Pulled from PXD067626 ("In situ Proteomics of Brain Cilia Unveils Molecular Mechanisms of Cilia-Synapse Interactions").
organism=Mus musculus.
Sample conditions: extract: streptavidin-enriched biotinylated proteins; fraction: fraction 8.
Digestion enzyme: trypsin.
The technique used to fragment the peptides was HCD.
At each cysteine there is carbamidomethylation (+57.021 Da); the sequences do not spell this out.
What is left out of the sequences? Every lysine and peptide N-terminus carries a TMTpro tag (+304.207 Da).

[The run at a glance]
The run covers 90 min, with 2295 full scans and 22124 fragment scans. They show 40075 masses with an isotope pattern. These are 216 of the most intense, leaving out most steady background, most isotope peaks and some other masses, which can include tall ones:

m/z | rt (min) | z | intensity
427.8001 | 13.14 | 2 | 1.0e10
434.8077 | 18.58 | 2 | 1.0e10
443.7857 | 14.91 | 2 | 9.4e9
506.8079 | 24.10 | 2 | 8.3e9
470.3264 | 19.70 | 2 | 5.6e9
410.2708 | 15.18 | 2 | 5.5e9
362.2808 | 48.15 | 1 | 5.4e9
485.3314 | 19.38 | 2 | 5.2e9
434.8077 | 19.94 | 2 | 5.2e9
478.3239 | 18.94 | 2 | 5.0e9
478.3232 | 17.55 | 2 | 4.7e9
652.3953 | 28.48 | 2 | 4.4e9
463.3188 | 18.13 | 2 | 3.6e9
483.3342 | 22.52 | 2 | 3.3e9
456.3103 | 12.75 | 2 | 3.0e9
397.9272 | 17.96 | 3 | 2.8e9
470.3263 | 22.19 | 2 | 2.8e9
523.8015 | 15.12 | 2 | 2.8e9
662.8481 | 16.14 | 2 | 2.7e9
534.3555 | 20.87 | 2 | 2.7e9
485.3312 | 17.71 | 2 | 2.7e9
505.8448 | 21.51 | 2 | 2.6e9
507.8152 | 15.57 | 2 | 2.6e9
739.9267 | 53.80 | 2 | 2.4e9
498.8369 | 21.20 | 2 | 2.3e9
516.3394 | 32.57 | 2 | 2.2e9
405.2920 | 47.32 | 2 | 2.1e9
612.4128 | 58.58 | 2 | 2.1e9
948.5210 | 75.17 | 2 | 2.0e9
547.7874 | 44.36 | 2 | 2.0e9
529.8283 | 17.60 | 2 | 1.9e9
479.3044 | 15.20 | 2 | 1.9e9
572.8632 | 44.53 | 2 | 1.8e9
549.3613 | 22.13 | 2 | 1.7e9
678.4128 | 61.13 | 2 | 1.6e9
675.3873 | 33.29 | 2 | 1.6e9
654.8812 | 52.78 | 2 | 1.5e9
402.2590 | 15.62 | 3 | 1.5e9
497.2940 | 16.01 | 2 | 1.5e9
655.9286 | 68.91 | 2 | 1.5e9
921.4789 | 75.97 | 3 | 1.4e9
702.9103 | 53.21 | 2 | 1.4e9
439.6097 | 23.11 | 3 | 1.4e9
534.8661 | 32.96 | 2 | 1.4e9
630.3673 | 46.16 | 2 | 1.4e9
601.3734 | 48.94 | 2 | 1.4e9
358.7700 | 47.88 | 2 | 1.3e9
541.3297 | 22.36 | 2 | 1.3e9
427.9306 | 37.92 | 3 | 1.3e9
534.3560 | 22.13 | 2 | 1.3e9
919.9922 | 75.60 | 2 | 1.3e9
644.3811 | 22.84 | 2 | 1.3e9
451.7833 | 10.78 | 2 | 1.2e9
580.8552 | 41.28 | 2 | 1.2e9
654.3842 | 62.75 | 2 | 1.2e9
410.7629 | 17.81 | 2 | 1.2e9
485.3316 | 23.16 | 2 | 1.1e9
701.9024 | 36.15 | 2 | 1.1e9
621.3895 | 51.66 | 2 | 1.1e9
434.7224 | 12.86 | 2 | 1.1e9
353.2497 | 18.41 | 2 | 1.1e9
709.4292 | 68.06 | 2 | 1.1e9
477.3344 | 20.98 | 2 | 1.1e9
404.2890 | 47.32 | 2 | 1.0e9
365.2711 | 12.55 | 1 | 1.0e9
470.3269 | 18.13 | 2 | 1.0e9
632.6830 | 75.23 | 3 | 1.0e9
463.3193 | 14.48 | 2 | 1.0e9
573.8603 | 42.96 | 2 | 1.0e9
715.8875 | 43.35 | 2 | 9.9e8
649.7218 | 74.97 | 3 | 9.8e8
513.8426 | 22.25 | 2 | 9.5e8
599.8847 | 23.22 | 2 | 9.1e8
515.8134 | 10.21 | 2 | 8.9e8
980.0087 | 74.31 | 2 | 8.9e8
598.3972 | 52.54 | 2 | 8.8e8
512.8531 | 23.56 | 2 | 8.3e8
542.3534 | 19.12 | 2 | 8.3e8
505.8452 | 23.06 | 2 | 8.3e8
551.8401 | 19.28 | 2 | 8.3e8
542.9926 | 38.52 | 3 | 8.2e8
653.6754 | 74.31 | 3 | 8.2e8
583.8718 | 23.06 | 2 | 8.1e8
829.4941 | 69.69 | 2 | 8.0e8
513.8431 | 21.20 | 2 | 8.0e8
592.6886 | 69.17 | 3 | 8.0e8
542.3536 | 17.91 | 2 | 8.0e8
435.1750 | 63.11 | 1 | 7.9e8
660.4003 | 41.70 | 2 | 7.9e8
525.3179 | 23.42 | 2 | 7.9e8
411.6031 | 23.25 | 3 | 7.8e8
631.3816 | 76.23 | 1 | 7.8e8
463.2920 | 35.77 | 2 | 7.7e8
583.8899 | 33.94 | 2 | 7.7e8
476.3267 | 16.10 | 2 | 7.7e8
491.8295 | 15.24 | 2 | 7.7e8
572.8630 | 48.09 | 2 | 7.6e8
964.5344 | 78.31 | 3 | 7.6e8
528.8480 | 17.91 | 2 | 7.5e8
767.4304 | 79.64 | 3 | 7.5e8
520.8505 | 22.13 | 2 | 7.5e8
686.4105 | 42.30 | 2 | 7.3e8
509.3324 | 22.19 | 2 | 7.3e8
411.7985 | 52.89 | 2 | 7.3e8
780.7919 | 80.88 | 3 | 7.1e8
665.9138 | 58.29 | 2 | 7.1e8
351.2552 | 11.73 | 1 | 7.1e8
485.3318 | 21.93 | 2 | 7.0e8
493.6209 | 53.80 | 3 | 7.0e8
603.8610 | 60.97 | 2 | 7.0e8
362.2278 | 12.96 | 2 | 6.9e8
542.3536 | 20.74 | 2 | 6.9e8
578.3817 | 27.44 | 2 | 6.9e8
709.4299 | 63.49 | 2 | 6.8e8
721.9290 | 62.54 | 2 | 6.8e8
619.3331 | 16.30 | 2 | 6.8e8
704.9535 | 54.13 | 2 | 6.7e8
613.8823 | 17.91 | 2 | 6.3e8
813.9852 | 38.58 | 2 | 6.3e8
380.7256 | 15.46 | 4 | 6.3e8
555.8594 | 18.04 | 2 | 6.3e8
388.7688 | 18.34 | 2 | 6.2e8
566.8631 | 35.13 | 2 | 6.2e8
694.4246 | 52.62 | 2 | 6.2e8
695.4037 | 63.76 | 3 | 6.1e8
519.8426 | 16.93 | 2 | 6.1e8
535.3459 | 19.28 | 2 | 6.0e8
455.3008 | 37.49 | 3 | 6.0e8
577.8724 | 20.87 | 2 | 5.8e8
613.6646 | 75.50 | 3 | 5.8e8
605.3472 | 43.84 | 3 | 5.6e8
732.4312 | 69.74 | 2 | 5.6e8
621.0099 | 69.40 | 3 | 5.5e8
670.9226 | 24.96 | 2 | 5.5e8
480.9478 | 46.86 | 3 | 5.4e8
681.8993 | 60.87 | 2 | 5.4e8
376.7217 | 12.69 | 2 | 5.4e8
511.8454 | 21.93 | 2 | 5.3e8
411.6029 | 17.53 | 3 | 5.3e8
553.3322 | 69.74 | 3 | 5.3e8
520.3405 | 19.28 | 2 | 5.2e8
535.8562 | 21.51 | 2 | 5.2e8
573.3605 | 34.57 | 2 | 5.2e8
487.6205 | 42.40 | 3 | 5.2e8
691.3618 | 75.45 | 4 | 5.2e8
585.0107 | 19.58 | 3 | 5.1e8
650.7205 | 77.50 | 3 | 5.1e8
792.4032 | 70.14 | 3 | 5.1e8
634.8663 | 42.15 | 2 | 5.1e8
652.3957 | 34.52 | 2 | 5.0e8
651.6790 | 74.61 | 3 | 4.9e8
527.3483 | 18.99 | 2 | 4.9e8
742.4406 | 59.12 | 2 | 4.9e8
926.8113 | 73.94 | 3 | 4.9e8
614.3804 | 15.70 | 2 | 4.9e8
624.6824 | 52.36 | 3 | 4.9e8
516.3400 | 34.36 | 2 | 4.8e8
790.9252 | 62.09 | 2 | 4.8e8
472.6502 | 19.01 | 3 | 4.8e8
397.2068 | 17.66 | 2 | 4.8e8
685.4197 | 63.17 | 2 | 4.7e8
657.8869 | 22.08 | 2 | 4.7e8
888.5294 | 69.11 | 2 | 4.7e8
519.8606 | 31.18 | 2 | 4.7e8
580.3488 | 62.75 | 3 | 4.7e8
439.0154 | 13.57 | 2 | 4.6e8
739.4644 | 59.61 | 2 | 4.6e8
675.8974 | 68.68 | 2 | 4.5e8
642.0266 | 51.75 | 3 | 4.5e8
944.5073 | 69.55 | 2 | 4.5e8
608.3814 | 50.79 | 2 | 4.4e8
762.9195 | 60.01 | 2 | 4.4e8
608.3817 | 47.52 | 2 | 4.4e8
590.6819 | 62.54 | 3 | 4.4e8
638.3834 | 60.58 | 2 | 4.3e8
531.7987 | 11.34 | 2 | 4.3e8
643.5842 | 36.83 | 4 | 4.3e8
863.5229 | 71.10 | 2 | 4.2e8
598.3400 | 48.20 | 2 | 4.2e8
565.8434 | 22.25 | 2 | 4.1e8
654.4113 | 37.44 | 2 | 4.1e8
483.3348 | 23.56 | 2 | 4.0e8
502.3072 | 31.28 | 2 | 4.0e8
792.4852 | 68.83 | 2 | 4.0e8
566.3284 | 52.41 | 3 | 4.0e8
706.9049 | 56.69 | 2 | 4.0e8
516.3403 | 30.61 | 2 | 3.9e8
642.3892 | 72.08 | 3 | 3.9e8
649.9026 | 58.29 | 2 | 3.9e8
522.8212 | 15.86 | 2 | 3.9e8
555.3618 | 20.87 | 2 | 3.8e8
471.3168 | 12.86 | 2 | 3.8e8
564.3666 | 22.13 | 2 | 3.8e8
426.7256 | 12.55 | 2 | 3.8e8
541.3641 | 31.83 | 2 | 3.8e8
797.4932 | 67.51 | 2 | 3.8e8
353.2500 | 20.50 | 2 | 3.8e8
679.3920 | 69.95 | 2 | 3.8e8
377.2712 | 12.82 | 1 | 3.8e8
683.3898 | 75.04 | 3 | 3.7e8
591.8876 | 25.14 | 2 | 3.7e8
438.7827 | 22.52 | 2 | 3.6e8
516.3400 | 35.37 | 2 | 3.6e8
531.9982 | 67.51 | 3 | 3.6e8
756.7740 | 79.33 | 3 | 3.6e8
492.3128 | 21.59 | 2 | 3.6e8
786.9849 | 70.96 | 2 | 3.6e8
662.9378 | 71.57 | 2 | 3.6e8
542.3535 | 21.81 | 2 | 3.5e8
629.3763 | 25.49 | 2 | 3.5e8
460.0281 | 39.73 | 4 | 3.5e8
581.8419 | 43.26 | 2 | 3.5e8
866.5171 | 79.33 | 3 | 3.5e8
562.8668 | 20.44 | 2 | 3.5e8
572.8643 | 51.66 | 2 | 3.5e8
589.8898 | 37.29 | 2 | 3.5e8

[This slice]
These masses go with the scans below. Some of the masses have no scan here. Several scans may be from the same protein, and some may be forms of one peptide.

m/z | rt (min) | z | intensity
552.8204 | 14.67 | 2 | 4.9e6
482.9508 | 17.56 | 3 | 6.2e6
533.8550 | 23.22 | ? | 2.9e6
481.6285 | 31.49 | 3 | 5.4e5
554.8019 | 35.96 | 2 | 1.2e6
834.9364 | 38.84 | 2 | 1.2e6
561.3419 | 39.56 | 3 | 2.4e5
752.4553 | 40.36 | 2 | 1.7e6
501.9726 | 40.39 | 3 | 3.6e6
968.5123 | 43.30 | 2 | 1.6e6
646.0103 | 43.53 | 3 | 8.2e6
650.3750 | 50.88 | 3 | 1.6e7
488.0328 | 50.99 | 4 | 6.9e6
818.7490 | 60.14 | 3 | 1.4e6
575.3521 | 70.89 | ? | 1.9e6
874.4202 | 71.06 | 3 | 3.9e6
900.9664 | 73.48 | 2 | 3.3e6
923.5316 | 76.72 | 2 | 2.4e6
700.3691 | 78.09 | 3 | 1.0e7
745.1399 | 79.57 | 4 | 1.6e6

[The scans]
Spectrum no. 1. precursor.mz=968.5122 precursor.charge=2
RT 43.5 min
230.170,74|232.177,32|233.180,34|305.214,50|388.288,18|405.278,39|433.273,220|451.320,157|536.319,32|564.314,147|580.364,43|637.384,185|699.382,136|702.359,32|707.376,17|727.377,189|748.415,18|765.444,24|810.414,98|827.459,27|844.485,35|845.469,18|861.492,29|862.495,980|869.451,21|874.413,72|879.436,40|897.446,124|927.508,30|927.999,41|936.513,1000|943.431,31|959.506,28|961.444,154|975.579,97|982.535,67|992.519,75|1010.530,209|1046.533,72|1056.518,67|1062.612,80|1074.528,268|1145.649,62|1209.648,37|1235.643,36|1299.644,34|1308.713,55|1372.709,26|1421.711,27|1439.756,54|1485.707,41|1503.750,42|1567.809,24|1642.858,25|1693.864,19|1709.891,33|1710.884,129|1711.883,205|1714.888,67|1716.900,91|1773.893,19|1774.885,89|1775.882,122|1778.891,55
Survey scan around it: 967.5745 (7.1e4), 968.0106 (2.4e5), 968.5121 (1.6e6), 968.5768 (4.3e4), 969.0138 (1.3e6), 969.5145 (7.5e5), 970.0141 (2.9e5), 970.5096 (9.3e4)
Fragment annotation: 305.214 is cleaved tag, 405.278 is a1+, 433.273 is b1+, 451.320 is y1+, 536.319 is a2+, 564.314 is b2+, 580.364 is y2+, 637.384 is y3+, 699.382 is a3+, 727.377 is b3+, 748.415 is y4-NH3+, 765.444 is y4+, 810.414 is b4-CH4SO+, 844.485 is y5-H2O+, 845.469 is y5-NH3+, 862.495 is y5+, 874.413 is b4+, 897.446 is b5-CH4SO+, 936.513 is precursor-CH4SO++, 943.431 is b5-H2O+, 959.506 is precursor-H2O++, 961.444 is b5+, 975.579 is y6+, 1010.530 is b6-CH4SO+, 1046.533 is a6+, 1056.518 is b6-H2O+, 1062.612 is y7+, 1074.528 is b6+, 1145.649 is y8-CH4SO+, 1209.648 is y8+, 1235.643 is b8-CH4SO+, 1299.644 is b8+, 1308.713 is y9-CH4SO+, 1372.709 is y9+, 1421.711 is b10-CH4SO+, 1439.756 is y10-CH4SO+, 1485.707 is b10+, 1503.750 is y10+
Match: QMYM[Oxidation]SLPQGEK - 0.99

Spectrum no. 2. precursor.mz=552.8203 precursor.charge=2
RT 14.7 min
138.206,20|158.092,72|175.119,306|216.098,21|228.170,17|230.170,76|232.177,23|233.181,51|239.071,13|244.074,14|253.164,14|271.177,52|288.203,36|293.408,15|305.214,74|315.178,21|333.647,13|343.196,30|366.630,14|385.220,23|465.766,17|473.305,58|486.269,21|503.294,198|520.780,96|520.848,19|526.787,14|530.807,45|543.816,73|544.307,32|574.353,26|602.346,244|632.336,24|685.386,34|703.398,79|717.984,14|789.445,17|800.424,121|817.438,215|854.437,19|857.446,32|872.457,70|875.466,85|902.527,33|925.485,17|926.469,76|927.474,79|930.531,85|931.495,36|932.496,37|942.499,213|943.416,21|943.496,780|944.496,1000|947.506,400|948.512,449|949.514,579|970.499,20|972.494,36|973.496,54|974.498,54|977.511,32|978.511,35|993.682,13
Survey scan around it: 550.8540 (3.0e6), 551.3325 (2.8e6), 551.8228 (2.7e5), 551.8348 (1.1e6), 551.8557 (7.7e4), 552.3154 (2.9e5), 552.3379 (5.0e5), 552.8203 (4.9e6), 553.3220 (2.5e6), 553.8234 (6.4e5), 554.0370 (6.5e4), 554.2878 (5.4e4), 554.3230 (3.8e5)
Fragment annotation: 158.092 is y1-NH3+, 175.119 is y1+, 271.177 is y2-NH3+, 288.203 is y2+, 305.214 is cleaved tag, 385.220 is y3-NH3+, 473.305 is b2+, 486.269 is y4-NH3+, 503.294 is y4+, 543.816 is precursor-H2O++, 544.307 is precursor-NH3++, 574.353 is a3+, 602.346 is b3+, 632.336 is y5+, 685.386 is b4-H2O+, 703.398 is b4+, 789.445 is a5+, 817.438 is b5+
Match: PAETNLR - 0.98

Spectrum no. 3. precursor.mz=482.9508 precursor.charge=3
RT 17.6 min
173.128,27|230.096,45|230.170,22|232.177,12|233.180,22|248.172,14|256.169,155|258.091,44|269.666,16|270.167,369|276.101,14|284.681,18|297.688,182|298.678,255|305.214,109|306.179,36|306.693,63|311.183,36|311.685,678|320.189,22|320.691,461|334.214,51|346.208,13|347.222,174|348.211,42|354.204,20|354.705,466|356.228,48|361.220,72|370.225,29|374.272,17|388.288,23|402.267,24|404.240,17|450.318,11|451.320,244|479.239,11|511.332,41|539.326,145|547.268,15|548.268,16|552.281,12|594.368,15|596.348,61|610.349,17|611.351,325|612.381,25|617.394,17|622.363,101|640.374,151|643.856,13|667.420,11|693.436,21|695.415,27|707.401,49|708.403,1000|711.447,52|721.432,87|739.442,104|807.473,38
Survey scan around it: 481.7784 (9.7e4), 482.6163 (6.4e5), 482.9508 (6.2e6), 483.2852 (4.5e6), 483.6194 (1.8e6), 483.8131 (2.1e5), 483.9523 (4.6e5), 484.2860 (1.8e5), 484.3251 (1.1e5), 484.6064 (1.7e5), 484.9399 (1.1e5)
Fragment annotation: 230.096 is internal PC-CO, 258.091 is internal PC, 270.167 is b2++, 305.214 is cleaved tag, 306.179 is y2++, 311.685 is b3-H2O++, 320.691 is b3++, 354.705 is y3++, 361.220 is b4-H2O++, 370.225 is b4++, 374.272 is a1+, 402.267 is b1+, 404.240 is y4++, 451.320 is y1+, 511.332 is a2+, 539.326 is b2+, 611.351 is y2+, 612.381 is a3+, 622.363 is b3-H2O+, 640.374 is b3+, 708.403 is y3+, 711.447 is a4+, 721.432 is b4-H2O+, 739.442 is b4+, 807.473 is y4+
Match: PHTVPCK - 0.98

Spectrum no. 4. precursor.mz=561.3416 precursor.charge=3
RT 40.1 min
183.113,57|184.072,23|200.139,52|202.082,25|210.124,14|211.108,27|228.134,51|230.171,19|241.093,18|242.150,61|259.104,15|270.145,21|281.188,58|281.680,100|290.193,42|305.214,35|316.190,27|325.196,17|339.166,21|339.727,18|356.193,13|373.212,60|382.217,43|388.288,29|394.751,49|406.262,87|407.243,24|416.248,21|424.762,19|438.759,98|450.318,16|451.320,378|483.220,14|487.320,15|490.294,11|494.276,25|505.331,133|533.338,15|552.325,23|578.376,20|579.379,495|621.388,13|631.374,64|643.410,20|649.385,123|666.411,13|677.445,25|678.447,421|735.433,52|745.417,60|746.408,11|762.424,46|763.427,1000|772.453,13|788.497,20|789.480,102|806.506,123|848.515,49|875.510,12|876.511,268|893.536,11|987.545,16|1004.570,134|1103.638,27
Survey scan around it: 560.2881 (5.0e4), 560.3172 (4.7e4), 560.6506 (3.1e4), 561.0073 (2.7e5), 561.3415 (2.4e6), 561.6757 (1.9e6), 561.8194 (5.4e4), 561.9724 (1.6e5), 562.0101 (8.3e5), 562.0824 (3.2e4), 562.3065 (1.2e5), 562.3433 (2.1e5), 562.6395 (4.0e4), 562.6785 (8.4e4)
Fragment annotation: 184.072 is internal SN-H2O, 200.139 is internal NI-CO, 202.082 is internal SN, 228.134 is internal NI, 241.093 is internal GSN-H2O, 242.150 is internal IQ, 259.104 is internal GSN, 281.680 is y2-NH3++, 290.193 is y2++, 305.214 is cleaved tag, 339.727 is y3++, 356.193 is internal NIQ, 406.262 is b1+, 451.320 is y1+, 487.320 is b2-H2O+, 505.331 is b2+, 552.325 is y7-NH3++, 579.379 is y2+, 621.388 is a4+, 631.374 is b4-H2O+, 649.385 is b4+, 678.447 is y3+, 735.433 is a5+, 745.417 is b5-H2O+, 746.408 is b5-NH3+, 763.427 is b5+, 788.497 is y4-H2O+, 789.480 is y4-NH3+, 806.506 is y4+, 848.515 is a6+, 876.511 is b6+, 987.545 is b7-NH3+, 1004.570 is b7+, 1103.638 is b8+
Match: TVGSNIQVQK - 0.99

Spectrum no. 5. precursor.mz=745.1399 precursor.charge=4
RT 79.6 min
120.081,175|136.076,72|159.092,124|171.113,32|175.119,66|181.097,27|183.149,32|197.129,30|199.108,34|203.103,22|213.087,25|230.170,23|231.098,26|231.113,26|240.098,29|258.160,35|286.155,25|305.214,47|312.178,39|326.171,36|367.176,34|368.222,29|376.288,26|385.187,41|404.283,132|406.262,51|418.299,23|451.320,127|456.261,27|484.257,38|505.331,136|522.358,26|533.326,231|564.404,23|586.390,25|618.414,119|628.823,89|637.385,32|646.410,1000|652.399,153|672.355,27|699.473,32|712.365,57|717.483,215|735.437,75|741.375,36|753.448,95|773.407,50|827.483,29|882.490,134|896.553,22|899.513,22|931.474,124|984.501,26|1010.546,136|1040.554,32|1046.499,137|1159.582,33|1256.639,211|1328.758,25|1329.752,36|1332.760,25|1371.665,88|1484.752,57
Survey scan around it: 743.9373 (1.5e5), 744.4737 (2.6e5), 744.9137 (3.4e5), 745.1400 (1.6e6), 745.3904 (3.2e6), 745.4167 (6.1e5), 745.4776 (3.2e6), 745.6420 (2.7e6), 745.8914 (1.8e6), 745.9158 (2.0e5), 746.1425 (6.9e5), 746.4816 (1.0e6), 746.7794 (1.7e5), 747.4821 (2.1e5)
Fragment annotation: 120.081 is immonium F, 159.092 is immonium W, 171.113 is internal PT-CO, 175.119 is y1+, 181.097 is internal PT-H2O, 199.108 is internal PT, 203.103 is internal TT, 213.087 is internal DP, 231.098 is internal TE, 258.160 is internal WV-CO, 286.155 is internal WV, 305.214 is cleaved tag, 312.178 is y2+, 326.171 is internal IDP, 367.176 is internal PTW-H2O, 385.187 is internal PTW, 406.262 is b1+, 484.257 is internal PTWV, 505.331 is b2+, 628.823 is y11++, 652.399 is b3+, 672.355 is y5+, 712.365 is internal PTWVID, 735.437 is b4-H2O+, 753.448 is b4+, 773.407 is y6+, 882.490 is b5+, 931.474 is y8+, 984.501 is y17++, 1010.546 is b6+, 1046.499 is y9+, 1159.582 is y10+, 1256.639 is y11+, 1371.665 is y12+, 1484.752 is y13+
Match: TVFTEQPTWVIDPIDGTTNFVHR - 0.99

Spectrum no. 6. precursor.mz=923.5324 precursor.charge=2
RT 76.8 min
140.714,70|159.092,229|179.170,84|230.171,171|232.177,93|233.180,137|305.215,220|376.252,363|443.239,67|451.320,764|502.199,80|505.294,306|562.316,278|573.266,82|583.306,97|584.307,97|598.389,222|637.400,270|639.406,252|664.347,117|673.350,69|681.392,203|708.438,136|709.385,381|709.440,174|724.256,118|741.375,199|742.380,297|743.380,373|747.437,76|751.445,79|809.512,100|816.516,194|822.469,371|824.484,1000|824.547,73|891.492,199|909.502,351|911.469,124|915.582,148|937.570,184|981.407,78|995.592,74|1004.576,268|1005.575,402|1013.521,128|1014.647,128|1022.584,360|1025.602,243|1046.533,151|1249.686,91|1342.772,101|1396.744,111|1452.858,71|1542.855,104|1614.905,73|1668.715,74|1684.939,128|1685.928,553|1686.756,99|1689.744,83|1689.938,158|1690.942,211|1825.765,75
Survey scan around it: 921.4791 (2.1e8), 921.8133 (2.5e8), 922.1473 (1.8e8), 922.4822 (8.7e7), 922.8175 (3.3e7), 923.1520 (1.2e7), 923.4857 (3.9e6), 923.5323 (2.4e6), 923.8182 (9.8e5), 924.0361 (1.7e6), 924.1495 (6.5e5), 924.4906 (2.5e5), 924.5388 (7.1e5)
Fragment annotation: 305.215 is cleaved tag, 376.252 is b1+, 451.320 is y1+, 505.294 is b2+, 562.316 is b3+, 598.389 is y2+, 681.392 is a4+, 709.385 is b4+, 822.469 is b5+, 824.484 is y4+, 891.492 is b6-H2O+, 909.502 is b6+, 937.570 is y5+, 1004.576 is b7-H2O+, 1022.584 is b7+
Match: AEGFISLPEFK - 0.99

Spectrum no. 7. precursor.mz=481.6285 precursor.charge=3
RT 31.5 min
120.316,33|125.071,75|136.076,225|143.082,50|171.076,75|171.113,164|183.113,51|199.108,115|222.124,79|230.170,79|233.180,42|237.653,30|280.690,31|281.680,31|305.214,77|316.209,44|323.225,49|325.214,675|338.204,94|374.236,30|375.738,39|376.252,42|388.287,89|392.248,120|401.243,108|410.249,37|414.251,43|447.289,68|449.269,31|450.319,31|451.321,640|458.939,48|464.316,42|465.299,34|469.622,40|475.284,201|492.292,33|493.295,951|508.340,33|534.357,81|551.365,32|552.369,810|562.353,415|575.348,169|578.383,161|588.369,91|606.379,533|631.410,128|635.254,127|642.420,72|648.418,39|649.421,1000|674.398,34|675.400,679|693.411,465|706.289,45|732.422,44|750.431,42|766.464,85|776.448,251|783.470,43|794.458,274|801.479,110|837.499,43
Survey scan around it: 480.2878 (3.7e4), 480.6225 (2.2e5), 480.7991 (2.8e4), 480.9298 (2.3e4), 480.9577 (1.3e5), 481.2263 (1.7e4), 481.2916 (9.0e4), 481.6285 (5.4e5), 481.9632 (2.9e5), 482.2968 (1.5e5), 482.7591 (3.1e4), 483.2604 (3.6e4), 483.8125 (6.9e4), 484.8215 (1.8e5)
Fragment annotation: 171.113 is internal TP-CO, 199.108 is internal TP, 305.214 is cleaved tag, 316.209 is y3-H2O++, 325.214 is y3++, 375.738 is y4++, 392.248 is b1+, 410.249 is y5-H2O++, 451.321 is y1+, 465.299 is a2+, 475.284 is b2-H2O+, 493.295 is b2+, 534.357 is y2-H2O+, 552.369 is y2+, 578.383 is a3+, 588.369 is b3-H2O+, 606.379 is b3+, 631.410 is y3-H2O+, 649.421 is y3+, 675.400 is b4-H2O+, 693.411 is b4+, 766.464 is a5+, 776.448 is b5-H2O+, 794.458 is b5+, 837.499 is y5+
Match: STISTPTK - 0.95

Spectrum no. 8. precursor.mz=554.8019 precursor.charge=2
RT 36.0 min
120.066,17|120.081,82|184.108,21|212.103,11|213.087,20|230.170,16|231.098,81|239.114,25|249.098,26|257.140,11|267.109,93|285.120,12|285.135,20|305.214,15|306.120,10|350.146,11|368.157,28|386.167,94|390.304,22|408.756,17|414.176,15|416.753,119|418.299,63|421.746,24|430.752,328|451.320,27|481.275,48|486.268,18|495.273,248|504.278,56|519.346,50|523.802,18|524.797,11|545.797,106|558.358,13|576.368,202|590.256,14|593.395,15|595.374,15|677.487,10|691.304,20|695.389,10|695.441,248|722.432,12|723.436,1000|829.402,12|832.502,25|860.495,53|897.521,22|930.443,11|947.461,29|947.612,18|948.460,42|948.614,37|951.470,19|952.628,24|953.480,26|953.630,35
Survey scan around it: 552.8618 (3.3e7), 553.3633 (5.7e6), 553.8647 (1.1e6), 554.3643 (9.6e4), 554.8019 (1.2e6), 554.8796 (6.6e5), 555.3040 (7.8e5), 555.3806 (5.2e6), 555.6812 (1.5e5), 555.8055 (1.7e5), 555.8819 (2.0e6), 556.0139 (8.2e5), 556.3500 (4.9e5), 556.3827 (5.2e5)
Fragment annotation: 120.066 is y1+, 120.081 is immonium F, 231.098 is y2-H2O+, 239.114 is internal HE-CO, 249.098 is internal HE-H2O, 257.140 is internal FH-CO, 267.109 is internal HE, 285.135 is internal FH, 305.214 is cleaved tag, 368.157 is y3-H2O+, 386.167 is y3+, 390.304 is a1+, 414.176 is internal FHE, 418.299 is b1+, 421.746 is b5-H2O++, 430.752 is b5++, 486.268 is b6-H2O++, 495.273 is b6++, 519.346 is b2+, 545.797 is precursor-H2O++, 558.358 is b3-H2O+, 576.368 is b3+, 590.256 is y5+, 691.304 is y6+, 695.441 is a4+, 723.436 is b4+, 832.502 is a5+, 860.495 is b5+
Match: LTGFHET - 0.98

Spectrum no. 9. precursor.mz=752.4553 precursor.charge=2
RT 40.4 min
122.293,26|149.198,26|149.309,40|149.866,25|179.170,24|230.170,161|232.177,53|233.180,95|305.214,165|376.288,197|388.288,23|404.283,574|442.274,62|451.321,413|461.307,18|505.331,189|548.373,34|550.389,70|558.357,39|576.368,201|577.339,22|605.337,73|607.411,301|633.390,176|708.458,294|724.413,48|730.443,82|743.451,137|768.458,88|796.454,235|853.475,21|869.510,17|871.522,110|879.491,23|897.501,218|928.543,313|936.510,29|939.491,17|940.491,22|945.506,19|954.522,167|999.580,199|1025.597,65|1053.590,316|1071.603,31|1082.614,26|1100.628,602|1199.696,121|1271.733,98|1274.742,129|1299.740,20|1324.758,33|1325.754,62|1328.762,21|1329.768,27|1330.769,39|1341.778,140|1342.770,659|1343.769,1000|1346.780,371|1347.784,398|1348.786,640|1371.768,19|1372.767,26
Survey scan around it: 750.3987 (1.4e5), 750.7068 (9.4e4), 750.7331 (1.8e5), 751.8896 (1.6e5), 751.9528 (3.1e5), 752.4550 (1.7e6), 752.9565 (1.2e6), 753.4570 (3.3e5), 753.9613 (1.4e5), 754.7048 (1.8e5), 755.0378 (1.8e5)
Fragment annotation: 305.214 is cleaved tag, 376.288 is a1+, 404.283 is b1+, 451.321 is y1+, 505.331 is b2+, 548.373 is a3+, 550.389 is y2+, 558.357 is b3-H2O+, 576.368 is b3+, 607.411 is y3+, 633.390 is b4+, 708.458 is y4+, 743.451 is precursor-H2O++, 768.458 is a5+, 796.454 is b5+, 869.510 is a6+, 871.522 is y5+, 879.491 is b6-H2O+, 897.501 is b6+, 928.543 is y6+, 936.510 is b7-H2O+, 954.522 is b7+, 999.580 is y7+, 1025.597 is a8+, 1053.590 is b8+, 1082.614 is y8-H2O+, 1100.628 is y8+
Match: VTAGYTGVK - 0.99

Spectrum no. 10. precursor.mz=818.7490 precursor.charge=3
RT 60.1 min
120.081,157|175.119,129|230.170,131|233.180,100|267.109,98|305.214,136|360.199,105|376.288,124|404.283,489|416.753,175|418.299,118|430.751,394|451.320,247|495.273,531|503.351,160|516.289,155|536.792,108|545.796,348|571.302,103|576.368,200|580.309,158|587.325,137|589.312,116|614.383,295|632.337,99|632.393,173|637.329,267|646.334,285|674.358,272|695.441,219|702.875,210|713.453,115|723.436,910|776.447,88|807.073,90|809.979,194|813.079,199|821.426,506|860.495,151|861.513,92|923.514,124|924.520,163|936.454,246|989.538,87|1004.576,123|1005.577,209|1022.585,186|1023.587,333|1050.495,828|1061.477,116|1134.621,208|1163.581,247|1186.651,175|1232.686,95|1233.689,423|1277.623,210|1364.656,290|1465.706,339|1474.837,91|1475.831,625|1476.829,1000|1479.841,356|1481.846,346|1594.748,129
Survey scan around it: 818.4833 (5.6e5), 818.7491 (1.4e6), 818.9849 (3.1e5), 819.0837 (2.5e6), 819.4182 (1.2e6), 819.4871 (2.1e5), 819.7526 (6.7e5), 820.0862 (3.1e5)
Compared with scan 8, the neutral mass is about 1345.64 Da heavier. Recurring here: that scan's b1+, b3+, b4+, b5+, b5++ and b6++. Shifted by that mass: scan 8's y1+ to 1465.706 (y14+ here).
Fragment annotation: 120.081 is immonium F, 175.119 is y1+, 267.109 is internal HE, 305.214 is cleaved tag, 360.199 is y3+, 418.299 is b1+, 430.751 is b5++, 495.273 is b6++, 516.289 is y5+, 536.792 is b7-H2O++, 545.796 is b7++, 576.368 is b3+, 580.309 is b8-H2O++, 587.325 is y6+, 589.312 is b8++, 637.329 is b9-H2O++, 646.334 is b9++, 674.358 is y7+, 695.441 is a4+, 702.875 is b10++, 723.436 is b4+, 813.079 is precursor-NH3+++, 821.426 is y8+, 860.495 is b5+, 936.454 is y9+, 989.538 is b6+, 1050.495 is y10+, 1163.581 is y11+, 1277.623 is y12+, 1364.656 is y13+, 1465.706 is y14+, 1594.748 is y15+
Match: LTGFHETSNINDFSAGVANR - 0.99
Probable second peptide in the scan: VVEGSFVYK, charge 2, m/z 818.48; its peaks: 451.320 is y1+, 503.351 is b2+, 614.383 is y2+, 632.393 is b3+, 713.453 is y3+, 776.447 is b5+, 923.514 is b6+, 1004.576 is y6+, 1022.585 is b7+, 1232.686 is y8+

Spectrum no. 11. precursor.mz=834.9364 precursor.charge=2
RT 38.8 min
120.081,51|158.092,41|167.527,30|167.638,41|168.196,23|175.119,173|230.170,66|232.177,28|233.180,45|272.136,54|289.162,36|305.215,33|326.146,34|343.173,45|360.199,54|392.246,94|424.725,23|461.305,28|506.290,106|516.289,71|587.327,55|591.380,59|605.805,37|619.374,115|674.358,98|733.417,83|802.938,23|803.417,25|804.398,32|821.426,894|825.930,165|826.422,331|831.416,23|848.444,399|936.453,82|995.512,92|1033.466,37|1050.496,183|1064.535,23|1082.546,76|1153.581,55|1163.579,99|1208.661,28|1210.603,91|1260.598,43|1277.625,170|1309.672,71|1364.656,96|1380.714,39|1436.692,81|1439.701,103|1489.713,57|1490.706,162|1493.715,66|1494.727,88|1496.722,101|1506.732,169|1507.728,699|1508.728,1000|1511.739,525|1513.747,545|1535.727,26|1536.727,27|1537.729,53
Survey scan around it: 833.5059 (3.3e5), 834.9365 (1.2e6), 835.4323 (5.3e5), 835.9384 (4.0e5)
Relative to scan 10, the neutral mass is about 785.37 Da lighter. Shared peaks include that scan's y5+, y6+, y7+, y8+, y9+, y10+, y11+ and y12+.
Fragment annotation: 120.081 is immonium F, 158.092 is y1-NH3+, 175.119 is y1+, 272.136 is y2-NH3+, 289.162 is y2+, 305.215 is cleaved tag, 343.173 is y3-NH3+, 360.199 is y3+, 392.246 is b1+, 506.290 is b2+, 516.289 is y5+, 587.327 is y6+, 591.380 is a3+, 619.374 is b3+, 674.358 is y7+, 733.417 is b4+, 803.417 is y8-H2O+, 804.398 is y8-NH3+, 821.426 is y8+, 825.930 is precursor-H2O++, 826.422 is precursor-NH3++, 831.416 is b5-NH3+, 848.444 is b5+, 936.453 is y9+, 995.512 is b6+, 1033.466 is y10-NH3+, 1050.496 is y10+, 1064.535 is b7-H2O+, 1082.546 is b7+, 1153.581 is b8+, 1163.579 is y11+, 1210.603 is b9+, 1260.598 is y12-NH3+, 1277.625 is y12+, 1309.672 is b10+, 1380.714 is b11+
Match: SNINDFSAGVANR - 0.99

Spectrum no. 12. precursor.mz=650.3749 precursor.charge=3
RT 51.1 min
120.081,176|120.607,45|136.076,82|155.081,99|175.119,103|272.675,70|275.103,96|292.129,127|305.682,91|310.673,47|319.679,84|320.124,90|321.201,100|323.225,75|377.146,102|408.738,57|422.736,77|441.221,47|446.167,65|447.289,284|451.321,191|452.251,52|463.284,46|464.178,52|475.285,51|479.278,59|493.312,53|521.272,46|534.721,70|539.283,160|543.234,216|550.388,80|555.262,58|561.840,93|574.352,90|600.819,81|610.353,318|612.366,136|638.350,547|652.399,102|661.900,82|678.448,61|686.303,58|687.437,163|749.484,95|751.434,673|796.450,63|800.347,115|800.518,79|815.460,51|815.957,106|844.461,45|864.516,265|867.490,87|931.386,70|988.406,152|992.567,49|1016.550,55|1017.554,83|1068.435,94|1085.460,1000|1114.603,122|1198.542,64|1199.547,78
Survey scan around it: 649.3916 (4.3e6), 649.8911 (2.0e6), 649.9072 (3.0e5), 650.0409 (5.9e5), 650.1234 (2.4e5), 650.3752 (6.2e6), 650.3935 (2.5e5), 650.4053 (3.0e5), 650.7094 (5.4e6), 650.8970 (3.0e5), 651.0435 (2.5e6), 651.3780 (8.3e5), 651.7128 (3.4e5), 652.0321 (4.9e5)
Fragment annotation: 120.081 is immonium F, 422.736 is b5++, 451.321 is y1+, 463.284 is b2+, 479.278 is b6++, 550.388 is y2+, 600.819 is b8++, 610.353 is b3+, 678.448 is y3+, 749.484 is y4+, 844.461 is b5+, 864.516 is y5+, 992.567 is y6+
Match: SAFPHLQDAQVK - 0.99

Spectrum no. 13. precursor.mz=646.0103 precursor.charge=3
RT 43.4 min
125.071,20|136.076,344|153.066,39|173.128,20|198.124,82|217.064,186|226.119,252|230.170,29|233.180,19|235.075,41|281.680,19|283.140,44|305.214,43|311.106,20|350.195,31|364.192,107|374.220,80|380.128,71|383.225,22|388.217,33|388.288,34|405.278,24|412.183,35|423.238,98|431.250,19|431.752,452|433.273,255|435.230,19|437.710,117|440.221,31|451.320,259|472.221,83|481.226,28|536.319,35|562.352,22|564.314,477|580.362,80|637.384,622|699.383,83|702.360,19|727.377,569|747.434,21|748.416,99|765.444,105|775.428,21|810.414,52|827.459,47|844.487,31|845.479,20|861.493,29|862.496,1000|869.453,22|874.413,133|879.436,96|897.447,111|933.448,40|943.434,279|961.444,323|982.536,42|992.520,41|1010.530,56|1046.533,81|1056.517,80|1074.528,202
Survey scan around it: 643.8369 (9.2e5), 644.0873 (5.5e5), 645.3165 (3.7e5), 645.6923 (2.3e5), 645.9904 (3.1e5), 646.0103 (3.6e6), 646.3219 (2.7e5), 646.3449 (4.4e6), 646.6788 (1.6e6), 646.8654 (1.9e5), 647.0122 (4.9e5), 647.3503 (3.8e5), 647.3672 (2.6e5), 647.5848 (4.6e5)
Same neutral mass as scan 1, in a different charge state and at about the same time. Recurring here: scan 1's b4+, b5+, b6+, y1+, y2+, y3+, y4+ and y5+.
Fragment annotation: 136.076 is immonium Y, 198.124 is internal PQ-CO, 217.064 is internal M[Oxidation]S-H2O, 226.119 is internal PQ, 235.075 is internal M[Oxidation]S, 281.680 is y2-H2O++, 283.140 is internal PQG, 305.214 is cleaved tag, 311.106 is internal YM[Oxidation], 374.220 is y4-H2O++, 383.225 is y4++, 405.278 is a1+, 412.183 is internal PQGE, 423.238 is y5-NH3++, 431.752 is y5++, 433.273 is b1+, 451.320 is y1+, 536.319 is a2+, 562.352 is y2-H2O+, 564.314 is b2+, 580.362 is y2+, 637.384 is y3+, 699.383 is a3+, 727.377 is b3+, 747.434 is y4-H2O+, 748.416 is y4-NH3+, 765.444 is y4+, 810.414 is b4-CH4SO+, 844.487 is y5-H2O+, 862.496 is y5+, 874.413 is b4+, 897.447 is b5-CH4SO+, 933.448 is a5+, 943.434 is b5-H2O+, 961.444 is b5+, 1010.530 is b6-CH4SO+, 1046.533 is a6+, 1056.517 is b6-H2O+, 1074.528 is b6+
Match: QMYM[Oxidation]SLPQGEK - 0.99

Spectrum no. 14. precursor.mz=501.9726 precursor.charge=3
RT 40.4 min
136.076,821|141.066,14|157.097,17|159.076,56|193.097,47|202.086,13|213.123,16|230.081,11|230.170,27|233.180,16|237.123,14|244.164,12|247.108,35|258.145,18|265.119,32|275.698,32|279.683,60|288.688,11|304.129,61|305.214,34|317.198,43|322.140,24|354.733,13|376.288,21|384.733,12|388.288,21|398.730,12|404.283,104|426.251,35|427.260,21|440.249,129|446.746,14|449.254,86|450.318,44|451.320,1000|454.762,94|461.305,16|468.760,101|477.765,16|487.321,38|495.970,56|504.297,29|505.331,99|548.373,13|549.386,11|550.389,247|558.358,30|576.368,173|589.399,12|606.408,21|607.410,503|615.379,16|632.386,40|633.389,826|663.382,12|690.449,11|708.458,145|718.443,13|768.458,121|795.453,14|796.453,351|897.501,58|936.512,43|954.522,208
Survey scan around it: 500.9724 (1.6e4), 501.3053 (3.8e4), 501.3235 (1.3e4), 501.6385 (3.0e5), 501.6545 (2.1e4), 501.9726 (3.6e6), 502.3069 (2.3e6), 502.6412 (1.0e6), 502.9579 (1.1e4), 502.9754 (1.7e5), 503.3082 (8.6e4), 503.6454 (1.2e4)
The same neutral mass as scan 9, at another charge and at about the same time. The peaks in common include scan 9's b4+, b5+, b6+, b7+, y1+, y2+, y3+ and y4+.
Fragment annotation: 136.076 is immonium Y, 141.066 is internal TG-H2O, 157.097 is internal GV, 159.076 is internal TG, 237.123 is internal YT-CO, 247.108 is internal YT-H2O, 258.145 is internal TGV, 265.119 is internal YT, 275.698 is y2++, 304.129 is internal GYT-H2O, 305.214 is cleaved tag, 322.140 is internal GYT, 354.733 is y4++, 376.288 is a1+, 404.283 is b1+, 427.260 is y5-H2O++, 451.320 is y1+, 487.321 is b2-H2O+, 495.970 is precursor-H2O+++, 505.331 is b2+, 548.373 is a3+, 550.389 is y2+, 558.358 is b3-H2O+, 576.368 is b3+, 589.399 is y3-H2O+, 607.410 is y3+, 615.379 is b4-H2O+, 633.389 is b4+, 690.449 is y4-H2O+, 708.458 is y4+, 768.458 is a5+, 796.453 is b5+, 897.501 is b6+, 936.512 is b7-H2O+, 954.522 is b7+
Match: VTAGYTGVK - 0.99

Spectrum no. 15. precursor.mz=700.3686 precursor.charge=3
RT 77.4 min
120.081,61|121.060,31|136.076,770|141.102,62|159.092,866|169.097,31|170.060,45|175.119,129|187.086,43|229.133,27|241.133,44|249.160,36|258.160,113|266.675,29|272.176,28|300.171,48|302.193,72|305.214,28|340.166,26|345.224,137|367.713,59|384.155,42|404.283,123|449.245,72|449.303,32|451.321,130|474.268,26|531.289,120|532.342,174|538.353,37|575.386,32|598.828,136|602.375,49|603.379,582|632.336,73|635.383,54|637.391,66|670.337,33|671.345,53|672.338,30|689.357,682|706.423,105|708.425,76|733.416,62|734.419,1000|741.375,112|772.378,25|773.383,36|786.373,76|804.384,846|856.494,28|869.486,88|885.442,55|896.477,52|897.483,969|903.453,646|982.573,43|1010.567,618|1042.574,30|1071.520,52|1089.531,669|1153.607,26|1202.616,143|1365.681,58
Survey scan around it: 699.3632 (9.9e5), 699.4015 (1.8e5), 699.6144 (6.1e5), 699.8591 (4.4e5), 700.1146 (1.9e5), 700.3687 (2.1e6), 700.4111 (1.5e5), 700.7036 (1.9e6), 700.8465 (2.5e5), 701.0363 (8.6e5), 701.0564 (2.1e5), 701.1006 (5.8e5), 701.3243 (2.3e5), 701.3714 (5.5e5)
Fragment annotation: 136.076 is immonium Y, 159.092 is immonium W, 175.119 is y1+, 272.176 is internal IW-CO, 300.171 is internal IW, 305.214 is cleaved tag, 345.224 is y3+, 404.283 is b1+, 474.268 is y4+, 531.289 is y5+, 532.342 is b2+, 575.386 is a3+, 603.379 is b3+, 632.336 is y6+, 671.345 is y7-H2O+, 672.338 is y7-NH3+, 689.357 is y7+, 706.423 is a4+, 734.419 is b4+, 786.373 is y8-H2O+, 804.384 is y8+, 869.486 is a5+, 885.442 is y9-H2O+, 897.483 is b5+, 903.453 is y9+, 982.573 is a6+, 1010.567 is b6+, 1071.520 is y10-H2O+, 1089.531 is y10+, 1202.616 is y11+, 1365.681 is y12+
Match: VQAMYIWVDGTGEGLR - 0.99

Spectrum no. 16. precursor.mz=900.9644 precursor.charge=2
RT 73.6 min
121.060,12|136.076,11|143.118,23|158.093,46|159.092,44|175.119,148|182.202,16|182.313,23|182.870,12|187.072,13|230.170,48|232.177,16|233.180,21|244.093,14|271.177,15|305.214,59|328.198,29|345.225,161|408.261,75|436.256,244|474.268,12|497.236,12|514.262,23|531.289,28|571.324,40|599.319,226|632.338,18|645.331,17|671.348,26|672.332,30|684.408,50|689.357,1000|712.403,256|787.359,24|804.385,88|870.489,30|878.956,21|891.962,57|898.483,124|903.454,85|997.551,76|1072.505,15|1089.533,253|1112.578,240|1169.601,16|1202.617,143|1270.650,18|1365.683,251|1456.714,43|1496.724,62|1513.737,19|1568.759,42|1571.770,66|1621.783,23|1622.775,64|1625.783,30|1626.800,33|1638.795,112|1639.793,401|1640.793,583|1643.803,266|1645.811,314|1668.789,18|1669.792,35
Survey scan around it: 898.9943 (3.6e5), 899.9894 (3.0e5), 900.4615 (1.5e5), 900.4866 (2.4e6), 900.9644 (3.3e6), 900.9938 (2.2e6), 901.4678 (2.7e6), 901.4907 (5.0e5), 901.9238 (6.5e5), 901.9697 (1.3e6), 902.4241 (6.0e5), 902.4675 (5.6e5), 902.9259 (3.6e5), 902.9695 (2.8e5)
Relative to scan 15, the neutral mass is about 298.17 Da lighter. Recurring here: scan 15's y5+, y6+, y7+, y8+, y9+, y10+, y11+ and y12+. Moved by the same mass: scan 15's b4+ to 436.256 (b1+ here), b5+ to 599.319 (b2+ here), b6+ to 712.403 (b3+ here).
Fragment annotation: 136.076 is immonium Y, 158.093 is y1-NH3+, 159.092 is immonium W, 175.119 is y1+, 187.072 is internal GE, 244.093 is internal GEG, 271.177 is y2-NH3+, 305.214 is cleaved tag, 328.198 is y3-NH3+, 345.225 is y3+, 408.261 is a1+, 436.256 is b1+, 474.268 is y4+, 514.262 is y5-NH3+, 531.289 is y5+, 571.324 is a2+, 599.319 is b2+, 632.338 is y6+, 671.348 is y7-H2O+, 672.332 is y7-NH3+, 684.408 is a3+, 689.357 is y7+, 712.403 is b3+, 787.359 is y8-NH3+, 804.385 is y8+, 870.489 is a4+, 891.962 is precursor-H2O++, 898.483 is b4+, 903.454 is y9+, 997.551 is b5+, 1072.505 is y10-NH3+, 1089.533 is y10+, 1112.578 is b6+, 1169.601 is b7+, 1202.617 is y11+, 1270.650 is b8+, 1365.683 is y12+, 1456.714 is b10+, 1513.737 is b11+
Match: MYIWVDGTGEGLR - 0.99

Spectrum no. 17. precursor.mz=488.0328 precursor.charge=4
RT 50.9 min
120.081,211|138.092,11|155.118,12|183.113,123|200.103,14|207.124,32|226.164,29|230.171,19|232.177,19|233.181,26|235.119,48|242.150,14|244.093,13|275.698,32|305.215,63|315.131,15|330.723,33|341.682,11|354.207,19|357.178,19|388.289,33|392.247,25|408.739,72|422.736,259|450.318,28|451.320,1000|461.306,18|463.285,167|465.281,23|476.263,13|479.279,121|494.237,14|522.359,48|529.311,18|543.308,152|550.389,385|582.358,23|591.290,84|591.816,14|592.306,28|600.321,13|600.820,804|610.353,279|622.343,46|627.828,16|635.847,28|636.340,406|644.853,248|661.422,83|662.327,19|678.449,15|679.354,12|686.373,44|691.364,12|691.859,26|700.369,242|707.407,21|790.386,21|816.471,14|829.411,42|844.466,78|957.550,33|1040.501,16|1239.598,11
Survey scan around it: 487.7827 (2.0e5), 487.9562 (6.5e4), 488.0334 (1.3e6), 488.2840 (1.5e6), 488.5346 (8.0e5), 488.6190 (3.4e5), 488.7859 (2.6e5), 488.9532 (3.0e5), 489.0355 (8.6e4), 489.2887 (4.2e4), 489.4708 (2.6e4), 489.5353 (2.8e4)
The same neutral mass as scan 12, at another charge and at about the same time. Recurring here: that scan's b3+, b5+, b5++, b6++, b8++, y1+, y2+ and y3+.
Fragment annotation: 120.081 is immonium F, 200.103 is internal AQ, 207.124 is internal PH-CO, 226.164 is y1++, 235.119 is internal PH, 242.150 is internal LQ, 244.093 is internal QD, 275.698 is y2++, 305.215 is cleaved tag, 315.131 is internal QDA, 357.178 is internal LQD, 392.247 is b1+, 422.736 is b5++, 451.320 is y1+, 463.285 is b2+, 476.263 is internal PHLQ, 479.279 is b6++, 494.237 is internal HLQD, 543.308 is b7++, 550.389 is y2+, 582.358 is a3+, 591.290 is internal PHLQD, 591.816 is b8-H2O++, 592.306 is b8-NH3++, 600.820 is b8++, 610.353 is b3+, 627.828 is b9-NH3++, 636.340 is b9++, 661.422 is y3-NH3+, 662.327 is internal PHLQDA, 678.449 is y3+, 691.364 is b10-H2O++, 691.859 is b10-NH3++, 700.369 is b10++, 707.407 is b4+, 816.471 is a5+, 844.466 is b5+, 957.550 is b6+
Match: SAFPHLQDAQVK - 0.99

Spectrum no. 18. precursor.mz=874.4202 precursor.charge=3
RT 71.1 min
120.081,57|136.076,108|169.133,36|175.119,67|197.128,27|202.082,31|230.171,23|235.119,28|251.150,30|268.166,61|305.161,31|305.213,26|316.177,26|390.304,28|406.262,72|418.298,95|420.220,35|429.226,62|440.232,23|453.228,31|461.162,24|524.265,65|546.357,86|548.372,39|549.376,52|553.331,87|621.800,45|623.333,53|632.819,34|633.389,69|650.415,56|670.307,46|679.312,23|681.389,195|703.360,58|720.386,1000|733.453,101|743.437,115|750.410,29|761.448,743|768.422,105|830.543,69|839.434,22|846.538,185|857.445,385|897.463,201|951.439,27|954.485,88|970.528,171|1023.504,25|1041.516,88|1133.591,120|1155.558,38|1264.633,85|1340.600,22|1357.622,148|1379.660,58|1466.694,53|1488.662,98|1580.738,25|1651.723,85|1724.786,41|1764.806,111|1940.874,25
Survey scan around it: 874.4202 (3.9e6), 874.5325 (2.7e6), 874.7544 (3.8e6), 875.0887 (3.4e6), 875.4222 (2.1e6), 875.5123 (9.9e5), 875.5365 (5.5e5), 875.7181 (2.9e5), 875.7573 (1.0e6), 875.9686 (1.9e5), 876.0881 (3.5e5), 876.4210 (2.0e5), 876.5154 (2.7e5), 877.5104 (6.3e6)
Fragment annotation: 120.081 is immonium F, 136.076 is immonium Y, 169.133 is internal PV-CO, 175.119 is y1+, 197.128 is internal PV, 202.082 is internal SN, 235.119 is internal HP, 251.150 is internal LH, 268.166 is internal PVA, 305.161 is y2-NH3+, 305.213 is cleaved tag, 406.262 is b1+, 429.226 is y7++, 453.228 is y3+, 524.265 is y4+, 553.331 is b2+, 623.333 is y5+, 632.819 is y10++, 681.389 is b3+, 703.360 is y6-NH3+, 720.386 is y6+, 750.410 is b4-H2O+, 768.422 is b4+, 857.445 is y7+, 897.463 is b5+, 951.439 is b14++, 954.485 is b6+, 970.528 is y8+, 1023.504 is b7-H2O+, 1041.516 is b7+, 1133.591 is y9+, 1155.558 is b8+, 1264.633 is y10+, 1340.600 is b10-NH3+, 1357.622 is b10+, 1379.660 is y11+, 1466.694 is y12+, 1488.662 is b11+, 1580.738 is y13+, 1651.723 is b12+, 1724.786 is y15+, 1764.806 is b13+, 1940.874 is y17+
Match: TFQSEGSNSDMYLHPVAMFR - 0.99

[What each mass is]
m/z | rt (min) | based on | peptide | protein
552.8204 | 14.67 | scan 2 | PAETNLR | Glul
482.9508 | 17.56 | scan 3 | PHTVPCK | Rps2
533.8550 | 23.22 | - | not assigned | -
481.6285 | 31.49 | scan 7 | STISTPTK | Cnksr2 (or a close relative)
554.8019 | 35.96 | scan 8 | LTGFHET | Glul
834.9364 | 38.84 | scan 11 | SNINDFSAGVANR | Glul
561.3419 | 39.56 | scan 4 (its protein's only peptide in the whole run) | TVGSNIQVQK | Ophn1 (rests on one peptide)
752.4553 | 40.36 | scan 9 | VTAGYTGVK | Macf1
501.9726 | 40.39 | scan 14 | VTAGYTGVK | Macf1
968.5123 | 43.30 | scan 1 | QMYM[Oxidation]SLPQGEK | Glul
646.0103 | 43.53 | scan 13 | QMYM[Oxidation]SLPQGEK | Glul
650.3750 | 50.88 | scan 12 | SAFPHLQDAQVK | Xpo1
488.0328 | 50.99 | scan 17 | SAFPHLQDAQVK | Xpo1
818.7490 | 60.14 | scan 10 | LTGFHETSNINDFSAGVANR | Glul
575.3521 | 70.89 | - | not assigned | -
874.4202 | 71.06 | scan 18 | TFQSEGSNSDMYLHPVAMFR | Glul
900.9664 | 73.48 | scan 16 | MYIWVDGTGEGLR | Glul
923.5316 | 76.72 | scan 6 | AEGFISLPEFK | Cnksr2
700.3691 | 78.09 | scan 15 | VQAMYIWVDGTGEGLR | Glul
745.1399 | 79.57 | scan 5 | TVFTEQPTWVIDPIDGTTNFVHR | a variant or close relative of Impa1

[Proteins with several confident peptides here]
- Scans 1, 2, 8, 10, 11, 13, 15, 16 and 18: 8 peptides of Glutamine synthetase (Glul, P15105). These scans cover residues 15-41, 67-86, 108-114 and 300-319 of its 373 residues.
- Scans 6 and 7: 2 peptides of Connector enhancer of kinase suppressor of ras 2 (Cnksr2, Q80YA9). These scans cover residues 335-342 and 614-624 of its 1032 residues. 1 of the peptides could also come from a close relative.